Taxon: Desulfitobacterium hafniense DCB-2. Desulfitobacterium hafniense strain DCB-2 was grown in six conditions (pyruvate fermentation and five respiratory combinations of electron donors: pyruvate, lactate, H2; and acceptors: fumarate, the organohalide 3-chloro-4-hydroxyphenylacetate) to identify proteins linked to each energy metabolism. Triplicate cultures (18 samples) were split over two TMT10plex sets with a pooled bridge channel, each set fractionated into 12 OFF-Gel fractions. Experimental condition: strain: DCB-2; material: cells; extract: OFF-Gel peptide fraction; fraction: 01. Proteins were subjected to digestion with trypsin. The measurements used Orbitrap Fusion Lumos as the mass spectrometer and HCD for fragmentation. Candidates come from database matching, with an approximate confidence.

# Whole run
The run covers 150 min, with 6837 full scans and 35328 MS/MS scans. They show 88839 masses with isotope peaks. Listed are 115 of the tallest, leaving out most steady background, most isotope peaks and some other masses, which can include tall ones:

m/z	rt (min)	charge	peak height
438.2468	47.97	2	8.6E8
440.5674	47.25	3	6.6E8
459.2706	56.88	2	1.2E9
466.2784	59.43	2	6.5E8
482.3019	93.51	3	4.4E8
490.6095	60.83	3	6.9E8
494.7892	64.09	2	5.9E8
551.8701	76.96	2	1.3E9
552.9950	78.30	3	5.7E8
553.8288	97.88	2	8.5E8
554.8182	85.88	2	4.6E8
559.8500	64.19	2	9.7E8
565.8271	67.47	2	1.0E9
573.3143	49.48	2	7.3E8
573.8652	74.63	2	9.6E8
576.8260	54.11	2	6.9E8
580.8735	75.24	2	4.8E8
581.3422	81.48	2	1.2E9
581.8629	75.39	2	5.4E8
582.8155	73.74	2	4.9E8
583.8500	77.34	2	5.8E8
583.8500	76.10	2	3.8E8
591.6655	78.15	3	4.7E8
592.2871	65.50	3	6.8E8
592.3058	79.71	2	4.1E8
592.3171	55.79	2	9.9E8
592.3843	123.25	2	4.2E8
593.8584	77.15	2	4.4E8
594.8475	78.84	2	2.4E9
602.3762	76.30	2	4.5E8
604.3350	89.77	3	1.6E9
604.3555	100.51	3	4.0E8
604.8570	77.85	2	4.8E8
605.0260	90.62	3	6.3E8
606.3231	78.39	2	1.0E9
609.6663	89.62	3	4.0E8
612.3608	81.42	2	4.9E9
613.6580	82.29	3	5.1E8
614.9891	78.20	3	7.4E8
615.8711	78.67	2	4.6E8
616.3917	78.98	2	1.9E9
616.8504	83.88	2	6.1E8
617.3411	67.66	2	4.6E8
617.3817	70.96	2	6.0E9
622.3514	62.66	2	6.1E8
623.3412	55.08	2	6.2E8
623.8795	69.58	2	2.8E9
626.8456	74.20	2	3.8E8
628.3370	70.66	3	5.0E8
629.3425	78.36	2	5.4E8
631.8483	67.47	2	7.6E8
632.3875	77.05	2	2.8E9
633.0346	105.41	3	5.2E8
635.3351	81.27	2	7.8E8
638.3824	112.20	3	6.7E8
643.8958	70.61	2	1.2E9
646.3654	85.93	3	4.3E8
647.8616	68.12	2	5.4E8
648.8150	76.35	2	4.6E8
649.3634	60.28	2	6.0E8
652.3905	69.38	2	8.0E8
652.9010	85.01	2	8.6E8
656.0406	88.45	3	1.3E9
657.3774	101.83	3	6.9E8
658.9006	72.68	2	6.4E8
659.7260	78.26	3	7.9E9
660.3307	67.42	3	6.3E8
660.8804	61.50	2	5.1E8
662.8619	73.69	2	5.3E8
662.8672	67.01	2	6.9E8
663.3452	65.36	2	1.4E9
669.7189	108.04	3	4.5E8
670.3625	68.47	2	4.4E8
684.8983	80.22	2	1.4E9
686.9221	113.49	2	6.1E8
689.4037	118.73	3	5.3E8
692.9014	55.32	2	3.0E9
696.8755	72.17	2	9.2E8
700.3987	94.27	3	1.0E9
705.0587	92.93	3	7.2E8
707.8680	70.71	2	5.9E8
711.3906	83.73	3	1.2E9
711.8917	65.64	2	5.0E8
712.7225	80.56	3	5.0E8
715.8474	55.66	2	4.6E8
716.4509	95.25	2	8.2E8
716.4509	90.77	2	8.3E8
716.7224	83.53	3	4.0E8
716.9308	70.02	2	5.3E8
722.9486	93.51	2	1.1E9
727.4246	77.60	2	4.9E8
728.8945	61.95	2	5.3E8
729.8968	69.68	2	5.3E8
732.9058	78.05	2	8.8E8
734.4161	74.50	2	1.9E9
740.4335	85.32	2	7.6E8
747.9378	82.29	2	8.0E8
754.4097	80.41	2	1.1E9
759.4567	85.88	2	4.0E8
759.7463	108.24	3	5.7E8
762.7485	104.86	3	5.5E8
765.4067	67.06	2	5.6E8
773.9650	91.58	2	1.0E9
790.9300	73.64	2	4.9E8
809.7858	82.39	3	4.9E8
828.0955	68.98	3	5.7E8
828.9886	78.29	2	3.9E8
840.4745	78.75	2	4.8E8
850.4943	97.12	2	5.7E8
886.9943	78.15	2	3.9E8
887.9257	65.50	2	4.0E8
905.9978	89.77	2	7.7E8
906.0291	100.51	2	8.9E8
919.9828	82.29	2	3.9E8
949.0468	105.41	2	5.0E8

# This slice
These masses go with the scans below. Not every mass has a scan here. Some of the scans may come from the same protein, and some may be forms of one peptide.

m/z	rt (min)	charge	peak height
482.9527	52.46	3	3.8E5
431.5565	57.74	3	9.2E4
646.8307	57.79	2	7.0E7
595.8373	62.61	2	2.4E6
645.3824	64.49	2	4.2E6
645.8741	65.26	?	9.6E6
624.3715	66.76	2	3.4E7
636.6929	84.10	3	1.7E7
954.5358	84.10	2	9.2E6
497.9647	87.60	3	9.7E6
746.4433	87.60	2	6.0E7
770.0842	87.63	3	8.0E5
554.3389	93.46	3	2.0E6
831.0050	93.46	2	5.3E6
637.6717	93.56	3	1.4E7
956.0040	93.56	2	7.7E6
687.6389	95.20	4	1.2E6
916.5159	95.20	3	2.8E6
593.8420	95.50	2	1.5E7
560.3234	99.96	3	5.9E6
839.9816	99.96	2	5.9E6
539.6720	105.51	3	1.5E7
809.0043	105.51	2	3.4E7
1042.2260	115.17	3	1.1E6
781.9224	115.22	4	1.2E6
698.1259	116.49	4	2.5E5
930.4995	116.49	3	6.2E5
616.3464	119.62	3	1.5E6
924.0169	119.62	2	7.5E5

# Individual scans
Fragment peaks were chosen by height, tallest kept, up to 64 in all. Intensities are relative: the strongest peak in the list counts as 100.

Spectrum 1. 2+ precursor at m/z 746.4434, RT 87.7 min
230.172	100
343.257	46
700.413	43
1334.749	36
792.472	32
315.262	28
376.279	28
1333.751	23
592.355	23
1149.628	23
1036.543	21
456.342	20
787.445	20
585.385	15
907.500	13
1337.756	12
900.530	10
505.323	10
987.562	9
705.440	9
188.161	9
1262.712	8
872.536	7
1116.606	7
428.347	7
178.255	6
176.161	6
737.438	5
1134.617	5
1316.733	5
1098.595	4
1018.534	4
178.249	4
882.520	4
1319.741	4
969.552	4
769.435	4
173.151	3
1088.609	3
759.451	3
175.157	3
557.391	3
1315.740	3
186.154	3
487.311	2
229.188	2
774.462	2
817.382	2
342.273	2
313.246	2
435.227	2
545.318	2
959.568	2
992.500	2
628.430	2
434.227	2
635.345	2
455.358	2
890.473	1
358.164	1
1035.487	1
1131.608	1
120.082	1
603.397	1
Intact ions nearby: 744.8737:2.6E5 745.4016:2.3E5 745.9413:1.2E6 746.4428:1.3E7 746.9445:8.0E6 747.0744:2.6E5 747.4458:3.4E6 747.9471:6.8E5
Interpreted peaks: 376.279 y1 +K(tmt), 505.323 y2 +E, 592.355 y3 +S, 705.440 y4 +L, 792.472 y5 +S, 907.500 y6 +D, 1036.543 y7 +E, 1149.628 y8 +I, 343.257 b1 +(tmt)-L, 456.342 b2 +I, 585.385 b3 +E, 700.413 b4 +D, 787.445 b5 +S, 900.530 b6 +L, 987.562 b7 +S, 1116.606 b8 +E, 487.311 y2-H2O, 774.462 y5-H2O, 890.473 y6-NH3, 1018.534 y7-H2O, 1131.608 y8-H2O, 769.435 b5-H2O, 882.520 b6-H2O, 969.552 b7-H2O, 1098.595 b8-H2O, 315.262 a1, 428.347 a2, 557.391 a3, 759.451 a5, 872.536 a6, 959.568 a7, 1088.609 a8, 737.438 p-H2O^2, 358.164 IED internal, 230.172 tag ion
Peptide candidates:
* (tmt)-LIEDSLSEK(tmt) (confidence 0.99)

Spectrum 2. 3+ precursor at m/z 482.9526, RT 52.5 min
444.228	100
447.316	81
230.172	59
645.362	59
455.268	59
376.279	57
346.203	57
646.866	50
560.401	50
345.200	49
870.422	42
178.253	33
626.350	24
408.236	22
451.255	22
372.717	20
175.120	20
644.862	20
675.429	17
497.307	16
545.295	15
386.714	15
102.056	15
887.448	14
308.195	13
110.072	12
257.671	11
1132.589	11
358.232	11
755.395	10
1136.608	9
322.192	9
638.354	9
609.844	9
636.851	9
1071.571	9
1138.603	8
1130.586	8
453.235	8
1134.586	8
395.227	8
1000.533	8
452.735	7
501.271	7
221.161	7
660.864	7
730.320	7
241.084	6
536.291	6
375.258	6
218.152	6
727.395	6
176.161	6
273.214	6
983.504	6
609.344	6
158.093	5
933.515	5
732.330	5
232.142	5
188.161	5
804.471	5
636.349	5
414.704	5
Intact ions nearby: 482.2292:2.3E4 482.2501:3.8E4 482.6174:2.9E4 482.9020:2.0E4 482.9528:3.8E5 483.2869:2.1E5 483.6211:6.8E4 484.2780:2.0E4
Interpreted peaks: 376.279 y1 +K(tmt), 447.316 y2 +A, 560.401 y3 +L, 675.429 y4 +D, 804.471 y5 +E, 933.515 y6 +E, 358.232 b1 +(tmt)-Q, 257.671 b2^2 +R, 322.192 b3^2 +E, 386.714 b4^2 +E, 887.448 b5 +D, 444.228 b5^2, 1000.533 b6 +L, 1071.571 b7 +A, 536.291 b7^2, 497.307 b2-NH3, 626.350 b3-NH3, 755.395 b4-NH3, 870.422 b5-NH3, 983.504 b6-NH3, 102.056 Imm-E, 230.172 tag ion
Peptide candidates:
* (tmt)-QREEDLAK(tmt) (confidence 0.99)

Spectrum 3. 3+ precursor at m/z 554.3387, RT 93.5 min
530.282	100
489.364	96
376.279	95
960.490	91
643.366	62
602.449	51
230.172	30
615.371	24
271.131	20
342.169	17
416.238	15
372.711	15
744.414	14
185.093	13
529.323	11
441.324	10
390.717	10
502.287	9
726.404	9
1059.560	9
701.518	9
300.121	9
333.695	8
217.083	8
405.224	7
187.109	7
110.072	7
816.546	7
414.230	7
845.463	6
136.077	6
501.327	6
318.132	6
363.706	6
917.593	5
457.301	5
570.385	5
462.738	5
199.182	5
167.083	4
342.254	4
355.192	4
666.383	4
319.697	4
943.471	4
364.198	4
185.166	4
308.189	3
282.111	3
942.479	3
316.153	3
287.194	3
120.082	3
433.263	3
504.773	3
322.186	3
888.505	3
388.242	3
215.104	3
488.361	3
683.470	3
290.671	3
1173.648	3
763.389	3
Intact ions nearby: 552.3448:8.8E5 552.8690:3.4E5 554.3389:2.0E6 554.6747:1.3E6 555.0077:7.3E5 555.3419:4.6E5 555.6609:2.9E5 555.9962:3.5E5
Interpreted peaks: 376.279 y1 +K(tmt), 489.364 y2 +L, 602.449 y3 +L, 701.518 y4 +V, 816.546 y5 +D, 917.593 y6 +T, 287.194 b1 +(tmt)-G, 416.238 b2 +E, 530.282 b3 +N, 643.366 b4 +I, 744.414 b5 +T, 845.463 b6 +T, 960.490 b7 +D, 1059.560 b8 +V, 726.404 b5-H2O, 942.479 b7-H2O, 943.471 b7-NH3, 388.242 a2, 502.287 a3, 615.371 a4, 187.109 DV-CO internal, 215.104 DV internal, 217.083 TD internal, 300.121 TTD-H2O internal, 316.153 TDV internal, 318.132 TTD internal, 230.172 tag ion
Peptide candidates:
* (tmt)-GENITTDVLLK(tmt) (confidence 0.99)

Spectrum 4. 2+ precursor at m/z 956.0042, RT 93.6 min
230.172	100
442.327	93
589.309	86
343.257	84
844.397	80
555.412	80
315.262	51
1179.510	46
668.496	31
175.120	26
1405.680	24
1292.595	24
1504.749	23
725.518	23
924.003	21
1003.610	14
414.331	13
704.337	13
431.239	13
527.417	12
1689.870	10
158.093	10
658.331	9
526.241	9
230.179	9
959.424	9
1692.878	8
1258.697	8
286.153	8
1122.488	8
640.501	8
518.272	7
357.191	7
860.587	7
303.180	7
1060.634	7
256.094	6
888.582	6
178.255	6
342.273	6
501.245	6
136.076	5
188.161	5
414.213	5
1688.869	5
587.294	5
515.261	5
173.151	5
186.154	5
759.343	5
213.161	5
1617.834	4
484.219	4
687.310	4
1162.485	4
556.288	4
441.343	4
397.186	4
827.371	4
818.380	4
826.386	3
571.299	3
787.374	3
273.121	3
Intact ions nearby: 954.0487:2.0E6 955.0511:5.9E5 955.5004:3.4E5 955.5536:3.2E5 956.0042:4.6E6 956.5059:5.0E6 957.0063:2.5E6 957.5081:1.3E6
Interpreted peaks: 175.120 y1 +R, 303.180 y3 +GA, 431.239 y4 +Q, 518.272 y5 +S, 589.309 y6 +A, 704.337 y7 +D, 343.257 b1 +(tmt)-I, 442.327 b2 +V, 555.412 b3 +L, 668.496 b4 +I, 725.518 b5 +G, 888.582 b6 +Y, 1003.610 b7 +D, 1060.634 b8 +G, 158.093 y1-NH3, 286.153 y3-NH3, 414.213 y4-NH3, 501.245 y5-NH3, 571.299 y6-H2O, 687.310 y7-NH3, 787.374 y8-CH4SO, 844.397 y9-CH4SO, 959.424 y10-CH4SO, 1122.488 y11-CH4SO, 1179.510 y12-CH4SO, 1292.595 y13-CH4SO, 1405.680 y14-CH4SO, 1504.749 y15-CH4SO, 1258.697 b10-CH4SO, 315.262 a1, 414.331 a2, 527.417 a3, 640.501 a4, 860.587 a6, 924.003 p-CH4SO^2, 213.161 VL internal, 273.121 SQG internal, 136.076 Imm-Y, 230.172 tag ion
Peptide candidates:
* (tmt)-IVLIGYDGM(ox)DASQGAR (confidence 0.99)

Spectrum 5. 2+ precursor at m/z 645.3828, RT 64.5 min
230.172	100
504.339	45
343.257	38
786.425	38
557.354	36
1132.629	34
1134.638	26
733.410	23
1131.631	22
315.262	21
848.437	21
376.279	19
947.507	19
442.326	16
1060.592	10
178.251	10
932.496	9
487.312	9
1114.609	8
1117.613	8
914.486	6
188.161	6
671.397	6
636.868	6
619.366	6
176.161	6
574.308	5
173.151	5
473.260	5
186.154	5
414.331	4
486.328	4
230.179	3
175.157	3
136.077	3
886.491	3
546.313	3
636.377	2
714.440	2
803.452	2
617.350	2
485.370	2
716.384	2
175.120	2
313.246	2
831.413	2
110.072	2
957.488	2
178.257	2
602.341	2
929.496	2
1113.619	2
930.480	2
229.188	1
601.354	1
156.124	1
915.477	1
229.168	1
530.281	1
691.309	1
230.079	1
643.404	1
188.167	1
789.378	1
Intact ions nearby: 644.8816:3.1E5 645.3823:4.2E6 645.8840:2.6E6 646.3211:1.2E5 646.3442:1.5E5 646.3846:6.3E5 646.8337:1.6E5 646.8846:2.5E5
Interpreted peaks: 376.279 y1 +K(tmt), 504.339 y2 +Q, 619.366 y3 +D, 733.410 y4 +N, 848.437 y5 +D, 947.507 y6 +V, 343.257 b1 +(tmt)-L, 442.326 b2 +V, 557.354 b3 +D, 671.397 b4 +N, 786.425 b5 +D, 914.486 b6 +Q, 486.328 y2-H2O, 487.312 y2-NH3, 601.354 y3-H2O, 602.341 y3-NH3, 716.384 y4-NH3, 831.413 y5-NH3, 929.496 y6-H2O, 930.480 y6-NH3, 315.262 a1, 414.331 a2, 643.404 a4, 886.491 a6, 636.377 p-H2O^2, 636.868 p-NH3^2, 230.079 DN internal, 230.172 tag ion
Peptide candidates:
* (tmt)-LVDNDQK(tmt) (confidence 0.99)

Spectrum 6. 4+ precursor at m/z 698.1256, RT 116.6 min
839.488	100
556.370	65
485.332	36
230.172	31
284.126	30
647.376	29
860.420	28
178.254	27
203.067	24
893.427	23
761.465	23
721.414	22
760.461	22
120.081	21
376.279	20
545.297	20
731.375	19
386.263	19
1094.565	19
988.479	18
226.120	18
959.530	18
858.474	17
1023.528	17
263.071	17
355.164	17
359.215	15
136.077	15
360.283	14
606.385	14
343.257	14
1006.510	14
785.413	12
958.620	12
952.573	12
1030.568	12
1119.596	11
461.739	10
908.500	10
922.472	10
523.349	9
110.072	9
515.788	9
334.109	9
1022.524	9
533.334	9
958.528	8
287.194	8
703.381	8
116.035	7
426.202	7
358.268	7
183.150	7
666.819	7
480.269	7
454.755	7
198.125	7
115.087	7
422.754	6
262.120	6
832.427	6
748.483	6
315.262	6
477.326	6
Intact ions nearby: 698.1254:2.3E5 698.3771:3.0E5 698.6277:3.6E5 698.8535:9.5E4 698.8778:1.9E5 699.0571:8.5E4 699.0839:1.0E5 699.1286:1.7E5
Interpreted peaks: 376.279 y1 +K(tmt), 523.349 y2 +F, 785.413 y4 +DM(ox), 922.472 y5 +H, 461.739 y5^2, 287.194 b1 +(tmt)-G, 386.263 b2 +V, 485.332 b3 +V, 556.370 b4 +A, 839.488 b7 +PAD, 952.573 b8 +I, 606.385 y3-CH4SO, 721.414 y4-CH4SO, 858.474 y5-CH4SO, 358.268 a2, 284.126 PAD internal, 355.164 PQE internal, 426.202 PQEA internal, 110.072 Imm-H, 120.081 Imm-F, 136.077 Imm-Y, 230.172 tag ion
Peptide candidates:
* (tmt)-GVVAPADIPQEAVDYLHDM(ox)FK(tmt) (confidence 0.99)

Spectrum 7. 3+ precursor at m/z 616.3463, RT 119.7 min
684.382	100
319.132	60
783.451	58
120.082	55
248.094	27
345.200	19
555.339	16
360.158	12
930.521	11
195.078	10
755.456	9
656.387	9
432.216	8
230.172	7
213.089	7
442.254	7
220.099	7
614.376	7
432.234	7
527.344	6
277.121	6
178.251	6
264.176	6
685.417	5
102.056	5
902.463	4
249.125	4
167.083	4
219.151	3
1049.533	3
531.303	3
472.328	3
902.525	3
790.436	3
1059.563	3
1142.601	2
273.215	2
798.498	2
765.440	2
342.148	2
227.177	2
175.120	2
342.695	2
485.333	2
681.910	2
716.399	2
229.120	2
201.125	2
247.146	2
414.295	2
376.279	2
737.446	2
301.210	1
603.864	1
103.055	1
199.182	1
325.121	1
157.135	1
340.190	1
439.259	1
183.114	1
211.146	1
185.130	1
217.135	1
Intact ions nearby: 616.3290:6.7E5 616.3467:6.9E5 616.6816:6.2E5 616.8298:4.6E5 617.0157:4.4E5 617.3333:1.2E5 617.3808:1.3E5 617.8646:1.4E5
Interpreted peaks: 175.120 y1 +R, 472.328 y4 +ALI, 716.399 y6 +ED, 902.463 y8 +GE, 1049.533 y9 +F, 301.210 b1 +(tmt)-A, 414.295 b2 +L, 485.333 b3 +A, 614.376 b4 +E, 685.417 b5 +A, 798.498 b6 +L, 273.215 a1, 102.056 Imm-E, 120.082 Imm-F, 230.172 tag ion
Peptide candidates:
* (tmt)-ALAEALFGEEDALIR (confidence 0.99)

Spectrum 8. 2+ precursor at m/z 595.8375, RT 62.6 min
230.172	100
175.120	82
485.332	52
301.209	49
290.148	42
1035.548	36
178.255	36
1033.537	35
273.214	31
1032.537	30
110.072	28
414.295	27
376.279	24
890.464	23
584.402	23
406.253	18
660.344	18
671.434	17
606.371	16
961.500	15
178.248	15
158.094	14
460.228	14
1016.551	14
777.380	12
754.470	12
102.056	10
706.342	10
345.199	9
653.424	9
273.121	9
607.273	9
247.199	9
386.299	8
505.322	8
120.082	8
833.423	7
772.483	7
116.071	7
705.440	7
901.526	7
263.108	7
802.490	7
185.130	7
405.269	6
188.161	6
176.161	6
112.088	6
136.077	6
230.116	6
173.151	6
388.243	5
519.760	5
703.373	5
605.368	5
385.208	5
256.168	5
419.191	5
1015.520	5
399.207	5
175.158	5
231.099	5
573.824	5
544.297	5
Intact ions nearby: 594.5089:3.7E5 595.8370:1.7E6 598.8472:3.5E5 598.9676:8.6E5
Interpreted peaks: 175.120 y1 +R, 290.148 y2 +D, 419.191 y3 +E, 607.273 y5 +ST, 706.342 y6 +V, 777.380 y7 +A, 890.464 y8 +L, 301.209 b1 +(tmt)-A, 414.295 b2 +L, 485.332 b3 +A, 584.402 b4 +V, 671.434 b5 +S, 772.483 b6 +T, 901.526 b7 +E, 1016.551 b8 +D, 158.094 y1-NH3, 273.121 y2-NH3, 653.424 b5-H2O, 754.470 b6-H2O, 273.214 a1, 386.299 a2, 185.130 LA internal, 231.099 TE internal, 102.056 Imm-E, 112.088 Imm-R-NH3, 230.172 tag ion
Peptide candidates:
* (tmt)-ALAVSTEDR (confidence 0.99)
Probably co-isolated: (tmt)-DDISHSTPVTEK(tmt)/3 at m/z 596.33, with 376.279 y1, 460.228 b2, 505.322 y2, 606.371 y3, 660.344 b4, 705.440 y4, 802.490 y5

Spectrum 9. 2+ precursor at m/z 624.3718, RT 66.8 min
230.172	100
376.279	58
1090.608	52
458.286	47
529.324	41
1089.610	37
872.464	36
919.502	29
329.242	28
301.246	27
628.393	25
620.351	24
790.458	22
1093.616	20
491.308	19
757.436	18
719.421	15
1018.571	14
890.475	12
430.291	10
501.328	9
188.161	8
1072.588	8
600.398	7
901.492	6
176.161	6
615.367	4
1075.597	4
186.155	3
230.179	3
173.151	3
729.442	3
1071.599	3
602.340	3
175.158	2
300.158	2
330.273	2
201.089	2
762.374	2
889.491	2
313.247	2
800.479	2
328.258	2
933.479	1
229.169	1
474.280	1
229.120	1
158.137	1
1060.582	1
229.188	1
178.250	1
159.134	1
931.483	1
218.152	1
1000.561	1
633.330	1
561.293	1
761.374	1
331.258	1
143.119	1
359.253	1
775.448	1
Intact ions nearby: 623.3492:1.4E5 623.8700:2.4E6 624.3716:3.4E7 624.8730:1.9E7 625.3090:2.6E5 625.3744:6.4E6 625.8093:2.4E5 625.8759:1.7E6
Interpreted peaks: 376.279 y1 +K(tmt), 491.308 y2 +D, 620.351 y3 +E, 719.421 y4 +V, 790.458 y5 +A, 919.502 y6 +E, 329.242 b1 +(tmt)-V, 458.286 b2 +E, 529.324 b3 +A, 628.393 b4 +V, 757.436 b5 +E, 872.464 b6 +D, 359.253 y1-NH3, 474.280 y2-NH3, 602.340 y3-H2O, 901.492 y6-H2O, 301.246 a1, 430.291 a2, 501.328 a3, 600.398 a4, 729.442 a5, 615.367 p-H2O^2, 201.089 EA internal, 229.120 VE internal, 300.158 EAV internal, 230.172 tag ion
Peptide candidates:
* (tmt)-VEAVEDK(tmt) (confidence 0.99)

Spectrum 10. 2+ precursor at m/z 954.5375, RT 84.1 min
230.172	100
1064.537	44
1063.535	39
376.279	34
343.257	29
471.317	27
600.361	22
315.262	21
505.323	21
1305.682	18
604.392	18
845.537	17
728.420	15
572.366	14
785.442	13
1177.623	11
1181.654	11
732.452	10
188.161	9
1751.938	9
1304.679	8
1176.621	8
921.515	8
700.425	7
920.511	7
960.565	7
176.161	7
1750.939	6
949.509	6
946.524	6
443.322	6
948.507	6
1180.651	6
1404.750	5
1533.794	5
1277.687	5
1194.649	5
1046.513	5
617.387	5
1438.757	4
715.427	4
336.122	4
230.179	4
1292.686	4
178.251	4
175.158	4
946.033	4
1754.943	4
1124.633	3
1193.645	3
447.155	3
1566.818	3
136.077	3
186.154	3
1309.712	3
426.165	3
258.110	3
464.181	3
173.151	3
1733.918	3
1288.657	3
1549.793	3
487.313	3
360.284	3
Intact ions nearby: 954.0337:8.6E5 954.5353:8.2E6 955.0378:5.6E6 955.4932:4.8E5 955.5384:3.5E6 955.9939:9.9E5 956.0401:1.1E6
Interpreted peaks: 376.279 y1 +K(tmt), 505.323 y2 +E, 604.392 y3 +V, 732.452 y4 +Q, 845.537 y5 +L, 960.565 y6 +D, 1180.651 y8 +GY, 343.257 b1 +(tmt)-L, 471.317 b2 +Q, 600.361 b3 +E, 728.420 b4 +Q, 785.442 b5 +G, 948.507 b6 +Y, 1063.535 b7 +D, 1176.621 b8 +L, 1304.679 b9 +Q, 487.313 y2-H2O, 715.427 y4-NH3, 1046.513 b7-NH3, 315.262 a1, 443.322 a2, 572.366 a3, 700.425 a4, 920.511 a6, 258.110 QE internal, 336.122 GYD internal, 464.181 QGYD internal, 136.077 Imm-Y, 230.172 tag ion, 921.515 a6 13C, 949.509 b6 13C, 1064.537 b7 13C
Peptide candidates:
* (tmt)-LQEQGYDLQVEK(tmt) (confidence 0.99)

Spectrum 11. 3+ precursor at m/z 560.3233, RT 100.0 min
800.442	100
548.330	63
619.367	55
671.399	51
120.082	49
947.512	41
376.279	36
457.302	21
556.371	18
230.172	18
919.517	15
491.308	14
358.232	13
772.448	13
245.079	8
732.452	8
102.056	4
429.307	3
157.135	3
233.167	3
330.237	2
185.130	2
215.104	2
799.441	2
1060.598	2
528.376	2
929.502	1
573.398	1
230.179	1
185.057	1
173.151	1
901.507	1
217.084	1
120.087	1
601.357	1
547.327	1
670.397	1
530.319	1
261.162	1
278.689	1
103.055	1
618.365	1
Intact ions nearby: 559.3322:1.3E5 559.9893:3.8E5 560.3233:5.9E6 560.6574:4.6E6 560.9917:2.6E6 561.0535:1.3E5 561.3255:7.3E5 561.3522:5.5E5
Interpreted peaks: 376.279 y1 +K(tmt), 491.308 y2 +D, 548.330 y3 +G, 619.367 y4 +A, 732.452 y5 +L, 358.232 b1 +(tmt)-Q, 457.302 b2 +V, 556.371 b3 +V, 671.399 b4 +D, 800.442 b5 +E, 947.512 b6 +F, 1060.598 b7 +L, 530.319 y3-H2O, 601.357 y4-H2O, 929.502 b6-H2O, 330.237 a1, 429.307 a2, 528.376 a3, 772.448 a5, 919.517 a6, 157.135 LA-CO internal, 185.130 LA internal, 215.104 VD internal, 217.084 DE-CO internal, 233.167 FL-CO internal, 245.079 DE internal, 261.162 FL internal, 102.056 Imm-E, 120.082 Imm-F, 230.172 tag ion
Peptide candidates:
* (tmt)-QVVDEFLAGDK(tmt) (confidence 0.99)

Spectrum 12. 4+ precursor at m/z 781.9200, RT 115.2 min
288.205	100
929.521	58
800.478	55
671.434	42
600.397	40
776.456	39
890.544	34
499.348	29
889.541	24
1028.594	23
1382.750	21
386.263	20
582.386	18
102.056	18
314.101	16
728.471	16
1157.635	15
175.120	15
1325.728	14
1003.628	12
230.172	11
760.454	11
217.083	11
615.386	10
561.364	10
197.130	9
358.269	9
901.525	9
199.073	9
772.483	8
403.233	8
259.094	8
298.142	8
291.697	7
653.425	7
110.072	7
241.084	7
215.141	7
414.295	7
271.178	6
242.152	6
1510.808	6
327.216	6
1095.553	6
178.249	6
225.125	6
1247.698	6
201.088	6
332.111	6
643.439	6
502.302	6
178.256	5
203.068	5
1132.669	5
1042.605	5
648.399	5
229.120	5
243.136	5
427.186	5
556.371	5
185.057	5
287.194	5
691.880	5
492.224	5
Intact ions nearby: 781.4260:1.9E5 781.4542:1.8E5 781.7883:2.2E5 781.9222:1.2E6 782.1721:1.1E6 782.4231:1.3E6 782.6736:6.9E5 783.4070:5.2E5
Interpreted peaks: 175.120 y1 +R, 288.205 y2 +I, 403.233 y3 +D, 502.302 y4 +V, 615.386 y5 +L, 728.471 y6 +L, 1028.594 y8 +HY, 1325.728 y11 +PAE, 1382.750 y12 +G, 691.880 y12^2, 1510.808 y13 +Q, 287.194 b1 +(tmt)-G, 386.263 b2 +V, 499.348 b3 +I, 600.397 b4 +T, 671.434 b5 +A, 800.478 b6 +E, 929.521 b7 +E, 1042.605 b8 +L, 1157.635 b9 +D, 271.178 y2-NH3, 582.386 b4-H2O, 653.425 b5-H2O, 358.269 a2, 643.439 a5, 772.483 a6, 901.525 a7, 185.057 DS-H2O internal, 197.130 IT-H2O internal, 199.073 SE-H2O internal, 201.088 AE internal, 203.068 DS internal, 215.141 IT internal, 217.083 SE internal, 225.125 EL-H2O internal, 229.120 LD internal, 241.084 EE-H2O internal, 242.152 LQ internal, 243.136 EL internal, 259.094 EE internal, 298.142 PAE internal, 314.101 DSE-H2O internal, 332.111 DSE internal, 102.056 Imm-E, 110.072 Imm-H, 230.172 tag ion
Peptide candidates:
* (tmt)-GVITAEELDSELQQGPAEHYLLVDIR (confidence 0.99)

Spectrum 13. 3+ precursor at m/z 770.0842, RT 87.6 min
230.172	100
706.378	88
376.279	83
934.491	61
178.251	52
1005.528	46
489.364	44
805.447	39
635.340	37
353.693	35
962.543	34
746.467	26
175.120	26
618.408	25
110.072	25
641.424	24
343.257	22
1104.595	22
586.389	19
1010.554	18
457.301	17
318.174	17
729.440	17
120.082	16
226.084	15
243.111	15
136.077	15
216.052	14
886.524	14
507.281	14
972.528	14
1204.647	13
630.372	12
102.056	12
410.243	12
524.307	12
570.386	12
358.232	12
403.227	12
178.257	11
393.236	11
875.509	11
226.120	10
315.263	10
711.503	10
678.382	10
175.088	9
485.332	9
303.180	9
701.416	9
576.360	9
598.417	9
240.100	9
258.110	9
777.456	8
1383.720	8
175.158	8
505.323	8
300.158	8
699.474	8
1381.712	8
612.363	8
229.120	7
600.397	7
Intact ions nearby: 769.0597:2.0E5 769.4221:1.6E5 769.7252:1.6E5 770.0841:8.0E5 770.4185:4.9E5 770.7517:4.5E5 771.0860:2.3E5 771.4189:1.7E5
Interpreted peaks: 376.279 y1 +K(tmt), 489.364 y2 +L, 618.408 y3 +E, 746.467 y4 +Q, 875.509 y5 +E, 962.543 y6 +S, 1204.647 y8 +NQ, 393.236 b1 +(tmt)-Y, 507.281 b2 +N, 635.340 b3 +Q, 706.378 b4 +A, 805.447 b5 +V, 934.491 b6 +E, 1005.528 b7 +A, 1104.595 b8 +V, 600.397 y3-H2O, 729.440 y4-NH3, 678.382 a4, 777.456 a5, 229.120 VE internal, 240.100 EQ-H2O internal, 243.111 NQ internal, 258.110 EQ internal, 300.158 AVE internal, 102.056 Imm-E, 136.077 Imm-Y, 230.172 tag ion
Peptide candidates:
* (tmt)-YNQAVEAVNQSEQELK(tmt) (confidence 0.99)

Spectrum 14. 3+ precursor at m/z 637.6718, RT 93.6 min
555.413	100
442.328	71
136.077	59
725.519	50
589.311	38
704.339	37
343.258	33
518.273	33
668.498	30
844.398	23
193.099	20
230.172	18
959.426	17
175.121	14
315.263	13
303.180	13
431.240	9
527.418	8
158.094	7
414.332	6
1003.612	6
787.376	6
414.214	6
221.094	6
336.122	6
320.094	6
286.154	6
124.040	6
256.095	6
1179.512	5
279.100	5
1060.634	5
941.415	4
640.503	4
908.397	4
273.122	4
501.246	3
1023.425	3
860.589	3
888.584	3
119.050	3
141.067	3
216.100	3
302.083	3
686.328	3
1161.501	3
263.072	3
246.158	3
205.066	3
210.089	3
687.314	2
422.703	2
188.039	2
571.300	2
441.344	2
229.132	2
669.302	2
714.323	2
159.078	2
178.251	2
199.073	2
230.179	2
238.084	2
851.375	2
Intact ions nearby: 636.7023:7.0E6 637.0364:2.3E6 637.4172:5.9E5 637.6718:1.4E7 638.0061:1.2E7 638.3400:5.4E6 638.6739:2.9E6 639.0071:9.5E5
Same neutral mass as scan 4, at another charge and at about the same time. Shared peaks include that scan's b7, b8, y1, y3, y4, y5, y6 and y7.
Interpreted peaks: 175.121 y1 +R, 246.158 y2 +A, 303.180 y3 +G, 431.240 y4 +Q, 518.273 y5 +S, 589.311 y6 +A, 704.339 y7 +D, 851.375 y8 +M(ox), 908.397 y9 +G, 1023.425 y10 +D, 343.258 b1 +(tmt)-I, 442.328 b2 +V, 555.413 b3 +L, 668.498 b4 +I, 725.519 b5 +G, 888.584 b6 +Y, 1003.612 b7 +D, 1060.634 b8 +G, 158.094 y1-NH3, 229.132 y2-NH3, 286.154 y3-NH3, 414.214 y4-NH3, 501.246 y5-NH3, 571.300 y6-H2O, 686.328 y7-H2O, 687.314 y7-NH3, 787.376 y8-CH4SO, 844.398 y9-CH4SO, 959.426 y10-CH4SO, 1179.512 y12-CH4SO, 315.263 a1, 414.332 a2, 527.418 a3, 640.503 a4, 860.589 a6, 141.067 AS-H2O internal, 159.078 AS internal, 193.099 GY-CO internal, 205.066 GM(ox) internal, 216.100 SQ internal, 221.094 GY internal, 263.072 M(ox)D internal, 273.122 SQG internal, 279.100 YD internal, 320.094 DGM(ox) internal, 336.122 GYD internal, 136.077 Imm-Y, 230.172 tag ion
Peptide candidates:
* (tmt)-IVLIGYDGM(ox)DASQGAR (confidence 0.99)

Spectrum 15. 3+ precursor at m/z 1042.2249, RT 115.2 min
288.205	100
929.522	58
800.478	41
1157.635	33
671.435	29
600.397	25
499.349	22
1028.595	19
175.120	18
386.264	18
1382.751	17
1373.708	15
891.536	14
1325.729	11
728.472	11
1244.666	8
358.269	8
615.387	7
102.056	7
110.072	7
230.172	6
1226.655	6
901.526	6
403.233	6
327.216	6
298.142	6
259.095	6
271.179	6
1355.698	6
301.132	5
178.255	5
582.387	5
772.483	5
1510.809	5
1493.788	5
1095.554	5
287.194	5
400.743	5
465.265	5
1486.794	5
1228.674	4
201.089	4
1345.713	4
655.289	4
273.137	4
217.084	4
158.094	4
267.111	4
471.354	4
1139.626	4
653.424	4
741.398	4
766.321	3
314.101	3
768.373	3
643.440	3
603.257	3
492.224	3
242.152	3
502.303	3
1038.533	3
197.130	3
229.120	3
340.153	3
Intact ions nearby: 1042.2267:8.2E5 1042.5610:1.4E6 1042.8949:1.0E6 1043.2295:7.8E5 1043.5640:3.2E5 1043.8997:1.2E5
The same neutral mass as scan 12, in a different charge state and at about the same time. The peaks in common include that scan's y3, y4, y5, y6, y8, y11, y12 and y13.
Interpreted peaks: 175.120 y1 +R, 288.205 y2 +I, 403.233 y3 +D, 502.303 y4 +V, 615.387 y5 +L, 728.472 y6 +L, 891.536 y7 +Y, 1028.595 y8 +H, 1228.674 y10 +AE, 1325.729 y11 +P, 1382.751 y12 +G, 1510.809 y13 +Q, 287.194 b1 +(tmt)-G, 386.264 b2 +V, 499.349 b3 +I, 600.397 b4 +T, 671.435 b5 +A, 800.478 b6 +E, 929.522 b7 +E, 1157.635 b9 +LD, 1244.666 b10 +S, 1373.708 b11 +E, 1486.794 b12 +L, 158.094 y1-NH3, 271.179 y2-NH3, 1493.788 y13-NH3, 582.387 b4-H2O, 653.424 b5-H2O, 1139.626 b9-H2O, 1226.655 b10-H2O, 1355.698 b11-H2O, 358.269 a2, 471.354 a3, 643.440 a5, 772.483 a6, 901.526 a7, 1345.713 a11, 201.089 AE internal, 217.084 SE internal, 229.120 LD internal, 242.152 LQ internal, 259.095 EE internal, 267.111 EH internal, 273.137 HY-CO internal, 298.142 PAE internal, 301.132 HY internal, 102.056 Imm-E, 110.072 Imm-H, 230.172 tag ion
Peptide candidates:
* (tmt)-GVITAEELDSELQQGPAEHYLLVDIR (confidence 0.99)

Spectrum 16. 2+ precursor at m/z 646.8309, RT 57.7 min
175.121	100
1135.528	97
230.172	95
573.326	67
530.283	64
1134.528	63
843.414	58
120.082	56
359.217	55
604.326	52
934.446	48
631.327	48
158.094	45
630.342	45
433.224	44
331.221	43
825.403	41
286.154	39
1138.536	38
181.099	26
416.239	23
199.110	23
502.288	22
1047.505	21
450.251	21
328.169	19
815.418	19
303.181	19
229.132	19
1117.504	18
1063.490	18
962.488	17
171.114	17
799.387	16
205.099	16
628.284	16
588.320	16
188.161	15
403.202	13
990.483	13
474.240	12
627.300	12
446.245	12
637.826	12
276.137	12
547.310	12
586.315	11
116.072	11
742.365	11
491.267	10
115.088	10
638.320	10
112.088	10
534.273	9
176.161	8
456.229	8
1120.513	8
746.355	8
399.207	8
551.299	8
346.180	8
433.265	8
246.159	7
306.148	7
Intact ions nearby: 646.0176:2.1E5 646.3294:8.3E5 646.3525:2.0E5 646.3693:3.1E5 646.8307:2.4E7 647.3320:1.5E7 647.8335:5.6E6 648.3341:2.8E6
Interpreted peaks: 175.121 y1 +R, 246.159 y2 +A, 303.181 y3 +G, 450.251 y4 +F, 551.299 y5 +T, 934.446 y9, 359.217 b1 +(tmt)-E, 416.239 b2 +G, 530.283 b3 +N, 742.365 b5 +DP, 843.414 b6 +T, 990.483 b7 +F, 1047.505 b8 +G, 158.094 y1-NH3, 229.132 y2-NH3, 286.154 y3-NH3, 433.224 y4-NH3, 534.273 y5-NH3, 630.342 y6-H2O, 631.327 y6-NH3, 746.355 y7-NH3, 627.300 b4-H2O, 628.284 b4-NH3, 825.403 b6-H2O, 331.221 a1, 502.288 a3, 815.418 a6, 962.488 a7, 637.826 p-H2O^2, 638.320 p-NH3^2, 171.114 PT-CO internal, 181.099 PT-H2O internal, 199.110 PT internal, 205.099 FG internal, 276.137 FGA internal, 306.148 TFG internal, 328.169 PTF-H2O internal, 346.180 PTF internal, 403.202 PTFG internal, 474.240 PTFGA internal, 112.088 Imm-R-NH3, 120.082 Imm-F, 230.172 tag ion
Peptide candidates:
* (tmt)-EGNDPTFGAR (confidence 0.99)

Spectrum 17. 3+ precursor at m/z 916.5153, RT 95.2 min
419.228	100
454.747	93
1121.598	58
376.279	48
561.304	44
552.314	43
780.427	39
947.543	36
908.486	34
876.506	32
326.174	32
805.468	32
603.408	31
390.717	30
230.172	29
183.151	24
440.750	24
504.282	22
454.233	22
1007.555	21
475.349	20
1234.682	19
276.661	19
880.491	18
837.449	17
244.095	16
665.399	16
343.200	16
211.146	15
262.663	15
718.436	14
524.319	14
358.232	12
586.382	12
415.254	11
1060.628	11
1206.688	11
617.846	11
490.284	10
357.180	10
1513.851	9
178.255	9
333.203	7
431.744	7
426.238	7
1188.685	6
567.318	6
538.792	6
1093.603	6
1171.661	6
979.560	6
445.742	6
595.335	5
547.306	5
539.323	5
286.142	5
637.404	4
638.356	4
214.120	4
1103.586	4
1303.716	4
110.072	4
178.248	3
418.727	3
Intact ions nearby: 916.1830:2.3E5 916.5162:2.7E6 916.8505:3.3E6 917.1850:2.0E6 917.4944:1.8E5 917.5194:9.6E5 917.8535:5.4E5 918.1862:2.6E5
Interpreted peaks: 376.279 y1 +K(tmt), 475.349 y2 +V, 603.408 y3 +Q, 718.436 y4 +D, 805.468 y5 +S, 876.506 y6 +A, 947.543 y7 +A, 1060.628 y8 +L, 1188.685 y9 +Q, 1303.716 y10 +D, 1513.851 y12 +PL, 358.232 b1 +(tmt)-Q, 415.254 b2 +G, 552.314 b3 +H, 276.661 b3^2, 665.399 b4 +L, 333.203 b4^2, 780.427 b5 +D, 390.717 b5^2, 837.449 b6 +G, 419.228 b6^2, 908.486 b7 +A, 454.747 b7^2, 1007.555 b8 +V, 504.282 b8^2, 1121.598 b9 +N, 561.304 b9^2, 1234.682 b10 +I, 617.846 b10^2, 586.382 y3-NH3, 1171.661 y9-NH3, 445.742 b7-H2O^2, 1103.586 b9-H2O, 524.319 a3, 637.404 a4, 880.491 a7, 979.560 a8, 1093.603 a9, 1206.688 a10, 183.151 IP-CO internal, 211.146 IP internal, 214.120 VN internal, 244.095 DQ internal, 286.142 LDG internal, 326.174 PLD internal, 343.200 LAAS internal, 357.180 LDQ internal, 454.233 PLDQ internal, 567.318 PLDQL internal, 638.356 PLDQLA internal, 110.072 Imm-H, 230.172 tag ion
Peptide candidates:
* (tmt)-QGHLDGAVNIPLDQLAASDQVK(tmt) (confidence 0.99)

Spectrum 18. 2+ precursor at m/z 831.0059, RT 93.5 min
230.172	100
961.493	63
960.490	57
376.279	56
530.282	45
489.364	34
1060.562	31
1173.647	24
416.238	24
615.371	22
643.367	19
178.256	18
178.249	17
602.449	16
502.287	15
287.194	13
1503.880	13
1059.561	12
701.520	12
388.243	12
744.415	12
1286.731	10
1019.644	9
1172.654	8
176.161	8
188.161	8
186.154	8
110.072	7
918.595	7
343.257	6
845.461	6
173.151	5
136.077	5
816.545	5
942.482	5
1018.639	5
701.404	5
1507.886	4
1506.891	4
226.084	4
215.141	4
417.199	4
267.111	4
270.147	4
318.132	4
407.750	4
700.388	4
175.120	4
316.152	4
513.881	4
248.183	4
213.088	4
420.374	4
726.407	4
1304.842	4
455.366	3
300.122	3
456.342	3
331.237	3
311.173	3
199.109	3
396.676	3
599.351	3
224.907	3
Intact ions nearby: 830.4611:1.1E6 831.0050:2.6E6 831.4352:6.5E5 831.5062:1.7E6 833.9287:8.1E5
Same neutral mass as scan 3, at another charge and at about the same time. Shared peaks include that scan's b6, b7, b8, y1, y2, y3, y4 and y5.
Interpreted peaks: 376.279 y1 +K(tmt), 489.364 y2 +L, 602.449 y3 +L, 701.520 y4 +V, 816.545 y5 +D, 1018.639 y7 +TT, 287.194 b1 +(tmt)-G, 416.238 b2 +E, 530.282 b3 +N, 643.367 b4 +I, 744.415 b5 +T, 845.461 b6 +T, 960.490 b7 +D, 1059.561 b8 +V, 1172.654 b9 +L, 726.407 b5-H2O, 942.482 b7-H2O, 388.243 a2, 502.287 a3, 615.371 a4, 215.141 IT internal, 300.122 TTD-H2O internal, 316.152 TDV internal, 318.132 TTD internal, 417.199 TTDV internal, 230.172 tag ion, 961.493 b7 13C
Peptide candidates:
* (tmt)-GENITTDVLLK(tmt) (confidence 0.99)

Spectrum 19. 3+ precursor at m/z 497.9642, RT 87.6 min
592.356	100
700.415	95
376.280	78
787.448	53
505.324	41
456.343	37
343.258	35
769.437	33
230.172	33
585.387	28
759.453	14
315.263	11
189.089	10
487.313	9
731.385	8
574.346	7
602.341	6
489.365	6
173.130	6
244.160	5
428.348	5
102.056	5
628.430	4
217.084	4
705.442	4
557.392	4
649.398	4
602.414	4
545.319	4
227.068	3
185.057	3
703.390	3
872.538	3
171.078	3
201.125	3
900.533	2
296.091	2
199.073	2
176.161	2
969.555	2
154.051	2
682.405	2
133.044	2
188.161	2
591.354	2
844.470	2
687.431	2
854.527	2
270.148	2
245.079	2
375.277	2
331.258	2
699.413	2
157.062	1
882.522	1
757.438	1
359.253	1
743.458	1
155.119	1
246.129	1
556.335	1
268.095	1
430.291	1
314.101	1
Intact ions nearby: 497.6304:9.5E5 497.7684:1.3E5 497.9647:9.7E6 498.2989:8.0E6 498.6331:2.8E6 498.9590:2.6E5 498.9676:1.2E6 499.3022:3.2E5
The same neutral mass as scan 1, in a different charge state and at about the same time. Shared peaks include that scan's b3, b4, b5, b6, y1, y2, y3 and y4.
Interpreted peaks: 376.280 y1 +K(tmt), 505.324 y2 +E, 592.356 y3 +S, 705.442 y4 +L, 343.258 b1 +(tmt)-L, 456.343 b2 +I, 585.387 b3 +E, 700.415 b4 +D, 787.448 b5 +S, 900.533 b6 +L, 359.253 y1-NH3, 487.313 y2-H2O, 244.160 y2-H2O^2, 574.346 y3-H2O, 687.431 y4-H2O, 682.405 b4-H2O, 769.437 b5-H2O, 882.522 b6-H2O, 969.555 b7-H2O, 315.263 a1, 428.348 a2, 557.392 a3, 759.453 a5, 872.538 a6, 173.130 SL-CO internal, 189.089 SE-CO internal, 199.073 SE-H2O internal, 201.125 SL internal, 217.084 SE internal, 227.068 ED-H2O internal, 245.079 ED internal, 102.056 Imm-E, 230.172 tag ion
Peptide candidates:
* (tmt)-LIEDSLSEK(tmt) (confidence 0.99)

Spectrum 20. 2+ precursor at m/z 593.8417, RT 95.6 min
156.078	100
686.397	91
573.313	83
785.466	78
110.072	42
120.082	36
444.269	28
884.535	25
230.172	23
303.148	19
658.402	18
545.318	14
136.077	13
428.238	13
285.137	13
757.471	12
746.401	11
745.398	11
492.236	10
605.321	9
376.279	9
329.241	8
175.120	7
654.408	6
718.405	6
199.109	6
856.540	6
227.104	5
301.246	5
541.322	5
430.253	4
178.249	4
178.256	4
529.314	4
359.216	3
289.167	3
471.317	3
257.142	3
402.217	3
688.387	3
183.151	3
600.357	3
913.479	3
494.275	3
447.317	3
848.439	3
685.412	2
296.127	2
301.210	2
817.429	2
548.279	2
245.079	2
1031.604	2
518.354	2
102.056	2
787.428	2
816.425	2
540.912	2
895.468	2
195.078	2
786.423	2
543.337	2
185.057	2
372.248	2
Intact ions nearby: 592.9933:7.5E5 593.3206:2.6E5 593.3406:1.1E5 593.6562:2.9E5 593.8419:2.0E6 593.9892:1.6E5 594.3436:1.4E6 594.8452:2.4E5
Interpreted peaks: 156.078 y1 +H, 303.148 y2 +F, 402.217 y3 +V, 329.241 b1 +(tmt)-V, 444.269 b2 +D, 573.313 b3 +E, 686.397 b4 +I, 785.466 b5 +V, 884.535 b6 +V, 1031.604 b7 +F, 285.137 y2-H2O, 301.246 a1, 545.318 a3, 658.402 a4, 757.471 a5, 856.540 a6, 245.079 DE internal, 102.056 Imm-E, 110.072 Imm-H, 120.082 Imm-F, 230.172 tag ion
Peptide candidates:
* (tmt)-VDEIVVFH (confidence 0.99)

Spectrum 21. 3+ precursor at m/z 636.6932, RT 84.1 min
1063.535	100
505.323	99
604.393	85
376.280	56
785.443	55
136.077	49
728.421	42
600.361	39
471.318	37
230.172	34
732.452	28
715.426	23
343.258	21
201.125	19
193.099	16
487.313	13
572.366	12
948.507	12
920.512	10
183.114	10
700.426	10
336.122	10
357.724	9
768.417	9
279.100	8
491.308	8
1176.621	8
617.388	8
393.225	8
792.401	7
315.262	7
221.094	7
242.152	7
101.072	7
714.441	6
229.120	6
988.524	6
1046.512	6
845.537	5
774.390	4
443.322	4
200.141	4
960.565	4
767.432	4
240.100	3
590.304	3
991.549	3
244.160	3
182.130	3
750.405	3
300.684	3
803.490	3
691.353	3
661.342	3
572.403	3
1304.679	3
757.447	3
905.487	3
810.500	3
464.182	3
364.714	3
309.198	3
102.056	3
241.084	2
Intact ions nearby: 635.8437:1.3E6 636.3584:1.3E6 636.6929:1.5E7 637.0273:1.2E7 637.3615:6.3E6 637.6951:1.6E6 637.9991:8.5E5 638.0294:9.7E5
The same neutral mass as scan 10, at another charge and at about the same time. The peaks in common include scan 10's b8, b9, y1, y2, y3, y4, y5 and y6.
Interpreted peaks: 376.280 y1 +K(tmt), 505.323 y2 +E, 604.393 y3 +V, 732.452 y4 +Q, 845.537 y5 +L, 960.565 y6 +D, 343.258 b1 +(tmt)-L, 471.318 b2 +Q, 600.361 b3 +E, 728.421 b4 +Q, 785.443 b5 +G, 948.507 b6 +Y, 1063.535 b7 +D, 1176.621 b8 +L, 1304.679 b9 +Q, 487.313 y2-H2O, 244.160 y2-H2O^2, 714.441 y4-H2O, 715.426 y4-NH3, 357.724 y4-H2O^2, 767.432 b5-H2O, 768.417 b5-NH3, 1046.512 b7-NH3, 315.262 a1, 443.322 a2, 572.366 a3, 700.426 a4, 757.447 a5, 920.512 a6, 193.099 GY-CO internal, 201.125 DL-CO internal, 221.094 GY internal, 229.120 DL internal, 242.152 LQ internal, 279.100 YD internal, 336.122 GYD internal, 464.182 QGYD internal, 101.072 Imm-Q, 102.056 Imm-E, 136.077 Imm-Y, 230.172 tag ion
Peptide candidates:
* (tmt)-LQEQGYDLQVEK(tmt) (confidence 0.99)

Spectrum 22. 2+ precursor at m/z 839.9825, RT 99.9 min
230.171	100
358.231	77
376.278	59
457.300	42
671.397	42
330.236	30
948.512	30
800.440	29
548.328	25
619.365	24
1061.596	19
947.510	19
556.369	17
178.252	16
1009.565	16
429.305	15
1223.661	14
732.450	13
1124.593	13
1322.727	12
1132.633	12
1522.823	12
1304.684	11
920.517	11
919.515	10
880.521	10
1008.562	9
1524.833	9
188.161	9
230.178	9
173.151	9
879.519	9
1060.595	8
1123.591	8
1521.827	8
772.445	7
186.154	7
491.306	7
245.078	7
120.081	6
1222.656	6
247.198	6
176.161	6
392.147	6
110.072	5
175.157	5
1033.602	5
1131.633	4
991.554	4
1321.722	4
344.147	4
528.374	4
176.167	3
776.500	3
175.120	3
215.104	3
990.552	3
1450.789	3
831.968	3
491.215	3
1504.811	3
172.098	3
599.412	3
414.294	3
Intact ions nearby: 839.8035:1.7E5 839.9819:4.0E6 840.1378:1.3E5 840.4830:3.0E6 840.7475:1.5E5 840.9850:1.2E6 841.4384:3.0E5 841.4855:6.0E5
The same neutral mass as scan 11, in a different charge state and at about the same time. Shared peaks include scan 11's b5, b6, b7, y1, y2, y3, y4 and y5.
Interpreted peaks: 376.278 y1 +K(tmt), 491.306 y2 +D, 548.328 y3 +G, 619.365 y4 +A, 732.450 y5 +L, 879.519 y6 +F, 1008.562 y7 +E, 1123.591 y8 +D, 1222.656 y9 +V, 1321.722 y10 +V, 358.231 b1 +(tmt)-Q, 457.300 b2 +V, 556.369 b3 +V, 671.397 b4 +D, 800.440 b5 +E, 947.510 b6 +F, 1060.595 b7 +L, 1131.633 b8 +A, 990.552 y7-H2O, 330.236 a1, 429.305 a2, 528.374 a3, 772.445 a5, 919.515 a6, 215.104 VD internal, 245.078 DE internal, 344.147 VDE internal, 392.147 DEF internal, 491.215 VDEF internal, 120.081 Imm-F, 230.171 tag ion, 920.517 a6 13C
Peptide candidates:
* (tmt)-QVVDEFLAGDK(tmt) (confidence 0.99)

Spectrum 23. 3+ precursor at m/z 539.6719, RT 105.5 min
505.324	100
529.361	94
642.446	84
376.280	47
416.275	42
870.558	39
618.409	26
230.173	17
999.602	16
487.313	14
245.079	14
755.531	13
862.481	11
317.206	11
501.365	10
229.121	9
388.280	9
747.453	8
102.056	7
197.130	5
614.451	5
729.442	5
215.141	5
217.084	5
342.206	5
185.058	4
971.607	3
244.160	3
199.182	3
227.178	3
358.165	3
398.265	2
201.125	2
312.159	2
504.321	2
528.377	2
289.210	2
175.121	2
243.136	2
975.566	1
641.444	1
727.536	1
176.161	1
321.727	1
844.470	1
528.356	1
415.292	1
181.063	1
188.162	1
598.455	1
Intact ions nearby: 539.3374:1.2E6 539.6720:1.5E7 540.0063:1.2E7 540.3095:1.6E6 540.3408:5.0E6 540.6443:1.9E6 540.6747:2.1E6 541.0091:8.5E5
Interpreted peaks: 376.280 y1 +K(tmt), 505.324 y2 +E, 618.409 y3 +I, 747.453 y4 +E, 862.481 y5 +D, 975.566 y6 +L, 317.206 b1 +(tmt)-S, 416.275 b2 +V, 529.361 b3 +I, 642.446 b4 +L, 755.531 b5 +L, 870.558 b6 +D, 999.602 b7 +E, 487.313 y2-H2O, 244.160 y2-H2O^2, 729.442 y4-H2O, 844.470 y5-H2O, 398.265 b2-H2O, 289.210 a1, 388.280 a2, 501.365 a3, 614.451 a4, 727.536 a5, 971.607 a7, 199.182 IL-CO internal, 201.125 LD-CO internal, 215.141 EI-CO internal, 217.084 DE-CO internal, 227.178 IL internal, 229.121 LD internal, 243.136 EI internal, 245.079 DE internal, 342.206 LLD internal, 358.165 LDE internal, 102.056 Imm-E, 230.173 tag ion
Peptide candidates:
* (tmt)-SVILLDEIEK(tmt) (confidence 0.99)

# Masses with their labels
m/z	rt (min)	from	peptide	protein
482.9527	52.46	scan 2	(tmt)-QREEDLAK(tmt)	Peptidase M23 (B8FYY3)
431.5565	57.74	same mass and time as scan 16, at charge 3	(tmt)-EGNDPTFGAR	ATPase AAA-2 domain protein (B8G1T3)
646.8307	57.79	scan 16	(tmt)-EGNDPTFGAR	ATPase AAA-2 domain protein (B8G1T3)
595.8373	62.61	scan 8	(tmt)-ALAVSTEDR	Tricarboxylic transport membrane protein (B8FR96)
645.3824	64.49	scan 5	(tmt)-LVDNDQK(tmt)	Peptidase M23 (B8FYY3)
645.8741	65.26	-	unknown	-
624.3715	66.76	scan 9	(tmt)-VEAVEDK(tmt)	ATPase AAA-2 domain protein (B8G1T3)
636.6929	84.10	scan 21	(tmt)-LQEQGYDLQVEK(tmt)	ATPase AAA-2 domain protein (B8G1T3)
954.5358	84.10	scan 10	(tmt)-LQEQGYDLQVEK(tmt)	ATPase AAA-2 domain protein (B8G1T3)
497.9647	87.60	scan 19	(tmt)-LIEDSLSEK(tmt)	ATPase AAA-2 domain protein (B8G1T3)
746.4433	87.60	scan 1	(tmt)-LIEDSLSEK(tmt)	ATPase AAA-2 domain protein (B8G1T3)
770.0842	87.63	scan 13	(tmt)-YNQAVEAVNQSEQELK(tmt)	Peptidase M23 (B8FYY3)
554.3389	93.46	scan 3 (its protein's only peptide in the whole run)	(tmt)-GENITTDVLLK(tmt)	Transcriptional regulator, XRE family (B8FV55) (rests on one peptide)
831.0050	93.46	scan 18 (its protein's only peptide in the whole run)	(tmt)-GENITTDVLLK(tmt)	Transcriptional regulator, XRE family (B8FV55) (rests on one peptide)
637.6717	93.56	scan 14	(tmt)-IVLIGYDGM(ox)DASQGAR	Rhodanese domain protein (B8FP35)
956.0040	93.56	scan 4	(tmt)-IVLIGYDGM(ox)DASQGAR	Rhodanese domain protein (B8FP35)
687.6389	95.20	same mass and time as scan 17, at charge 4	(tmt)-QGHLDGAVNIPLDQLAASDQVK(tmt)	Rhodanese domain protein (B8FP35)
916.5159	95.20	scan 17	(tmt)-QGHLDGAVNIPLDQLAASDQVK(tmt)	Rhodanese domain protein (B8FP35)
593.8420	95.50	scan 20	(tmt)-VDEIVVFH	ATPase AAA-2 domain protein (B8G1T3)
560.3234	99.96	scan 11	(tmt)-QVVDEFLAGDK(tmt)	Rhodanese domain protein (B8FP35)
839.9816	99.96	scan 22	(tmt)-QVVDEFLAGDK(tmt)	Rhodanese domain protein (B8FP35)
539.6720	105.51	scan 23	(tmt)-SVILLDEIEK(tmt)	ATPase AAA-2 domain protein (B8G1T3)
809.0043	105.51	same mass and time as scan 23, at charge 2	(tmt)-SVILLDEIEK(tmt)	ATPase AAA-2 domain protein (B8G1T3)
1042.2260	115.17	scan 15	(tmt)-GVITAEELDSELQQGPAEHYLLVDIR	Rhodanese domain protein (B8FP35)
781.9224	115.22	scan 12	(tmt)-GVITAEELDSELQQGPAEHYLLVDIR	Rhodanese domain protein (B8FP35)
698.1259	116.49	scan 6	(tmt)-GVVAPADIPQEAVDYLHDM(ox)FK(tmt)	Tricarboxylic transport membrane protein (B8FR96)
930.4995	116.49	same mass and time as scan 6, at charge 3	(tmt)-GVVAPADIPQEAVDYLHDM(ox)FK(tmt)	Tricarboxylic transport membrane protein (B8FR96)
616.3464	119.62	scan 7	(tmt)-ALAEALFGEEDALIR	ATPase AAA-2 domain protein (B8G1T3)
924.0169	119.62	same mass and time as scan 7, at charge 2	(tmt)-ALAEALFGEEDALIR	ATPase AAA-2 domain protein (B8G1T3)

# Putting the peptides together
- Scans 1, 7, 9, 10, 16, 19, 20, 21 and 23: 7 peptides of ATPase AAA-2 domain protein (Dhaf_0389, B8G1T3). These scans cover residues 565-579, 620-629, 713-720, 742-753, 762-771, 780-788 and 802-808 of its 826 residues.
- Scans 2, 5 and 13: 3 peptides of Peptidase M23 (Dhaf_4740, B8FYY3). These scans cover residues 85-108 and 151-157 of its 377 residues.
- Scans 4, 11, 12, 14, 15, 17 and 22: 4 peptides of Rhodanese domain protein (Dhaf_1508, B8FP35). These scans cover residues 50-60, 219-244, 251-272 and 280-295 of its 352 residues.
- Scans 6 and 8: 2 peptides of Tricarboxylic transport membrane protein (Dhaf_1971, B8FR96). These scans cover residues 237-245 and 270-290 of its 336 residues.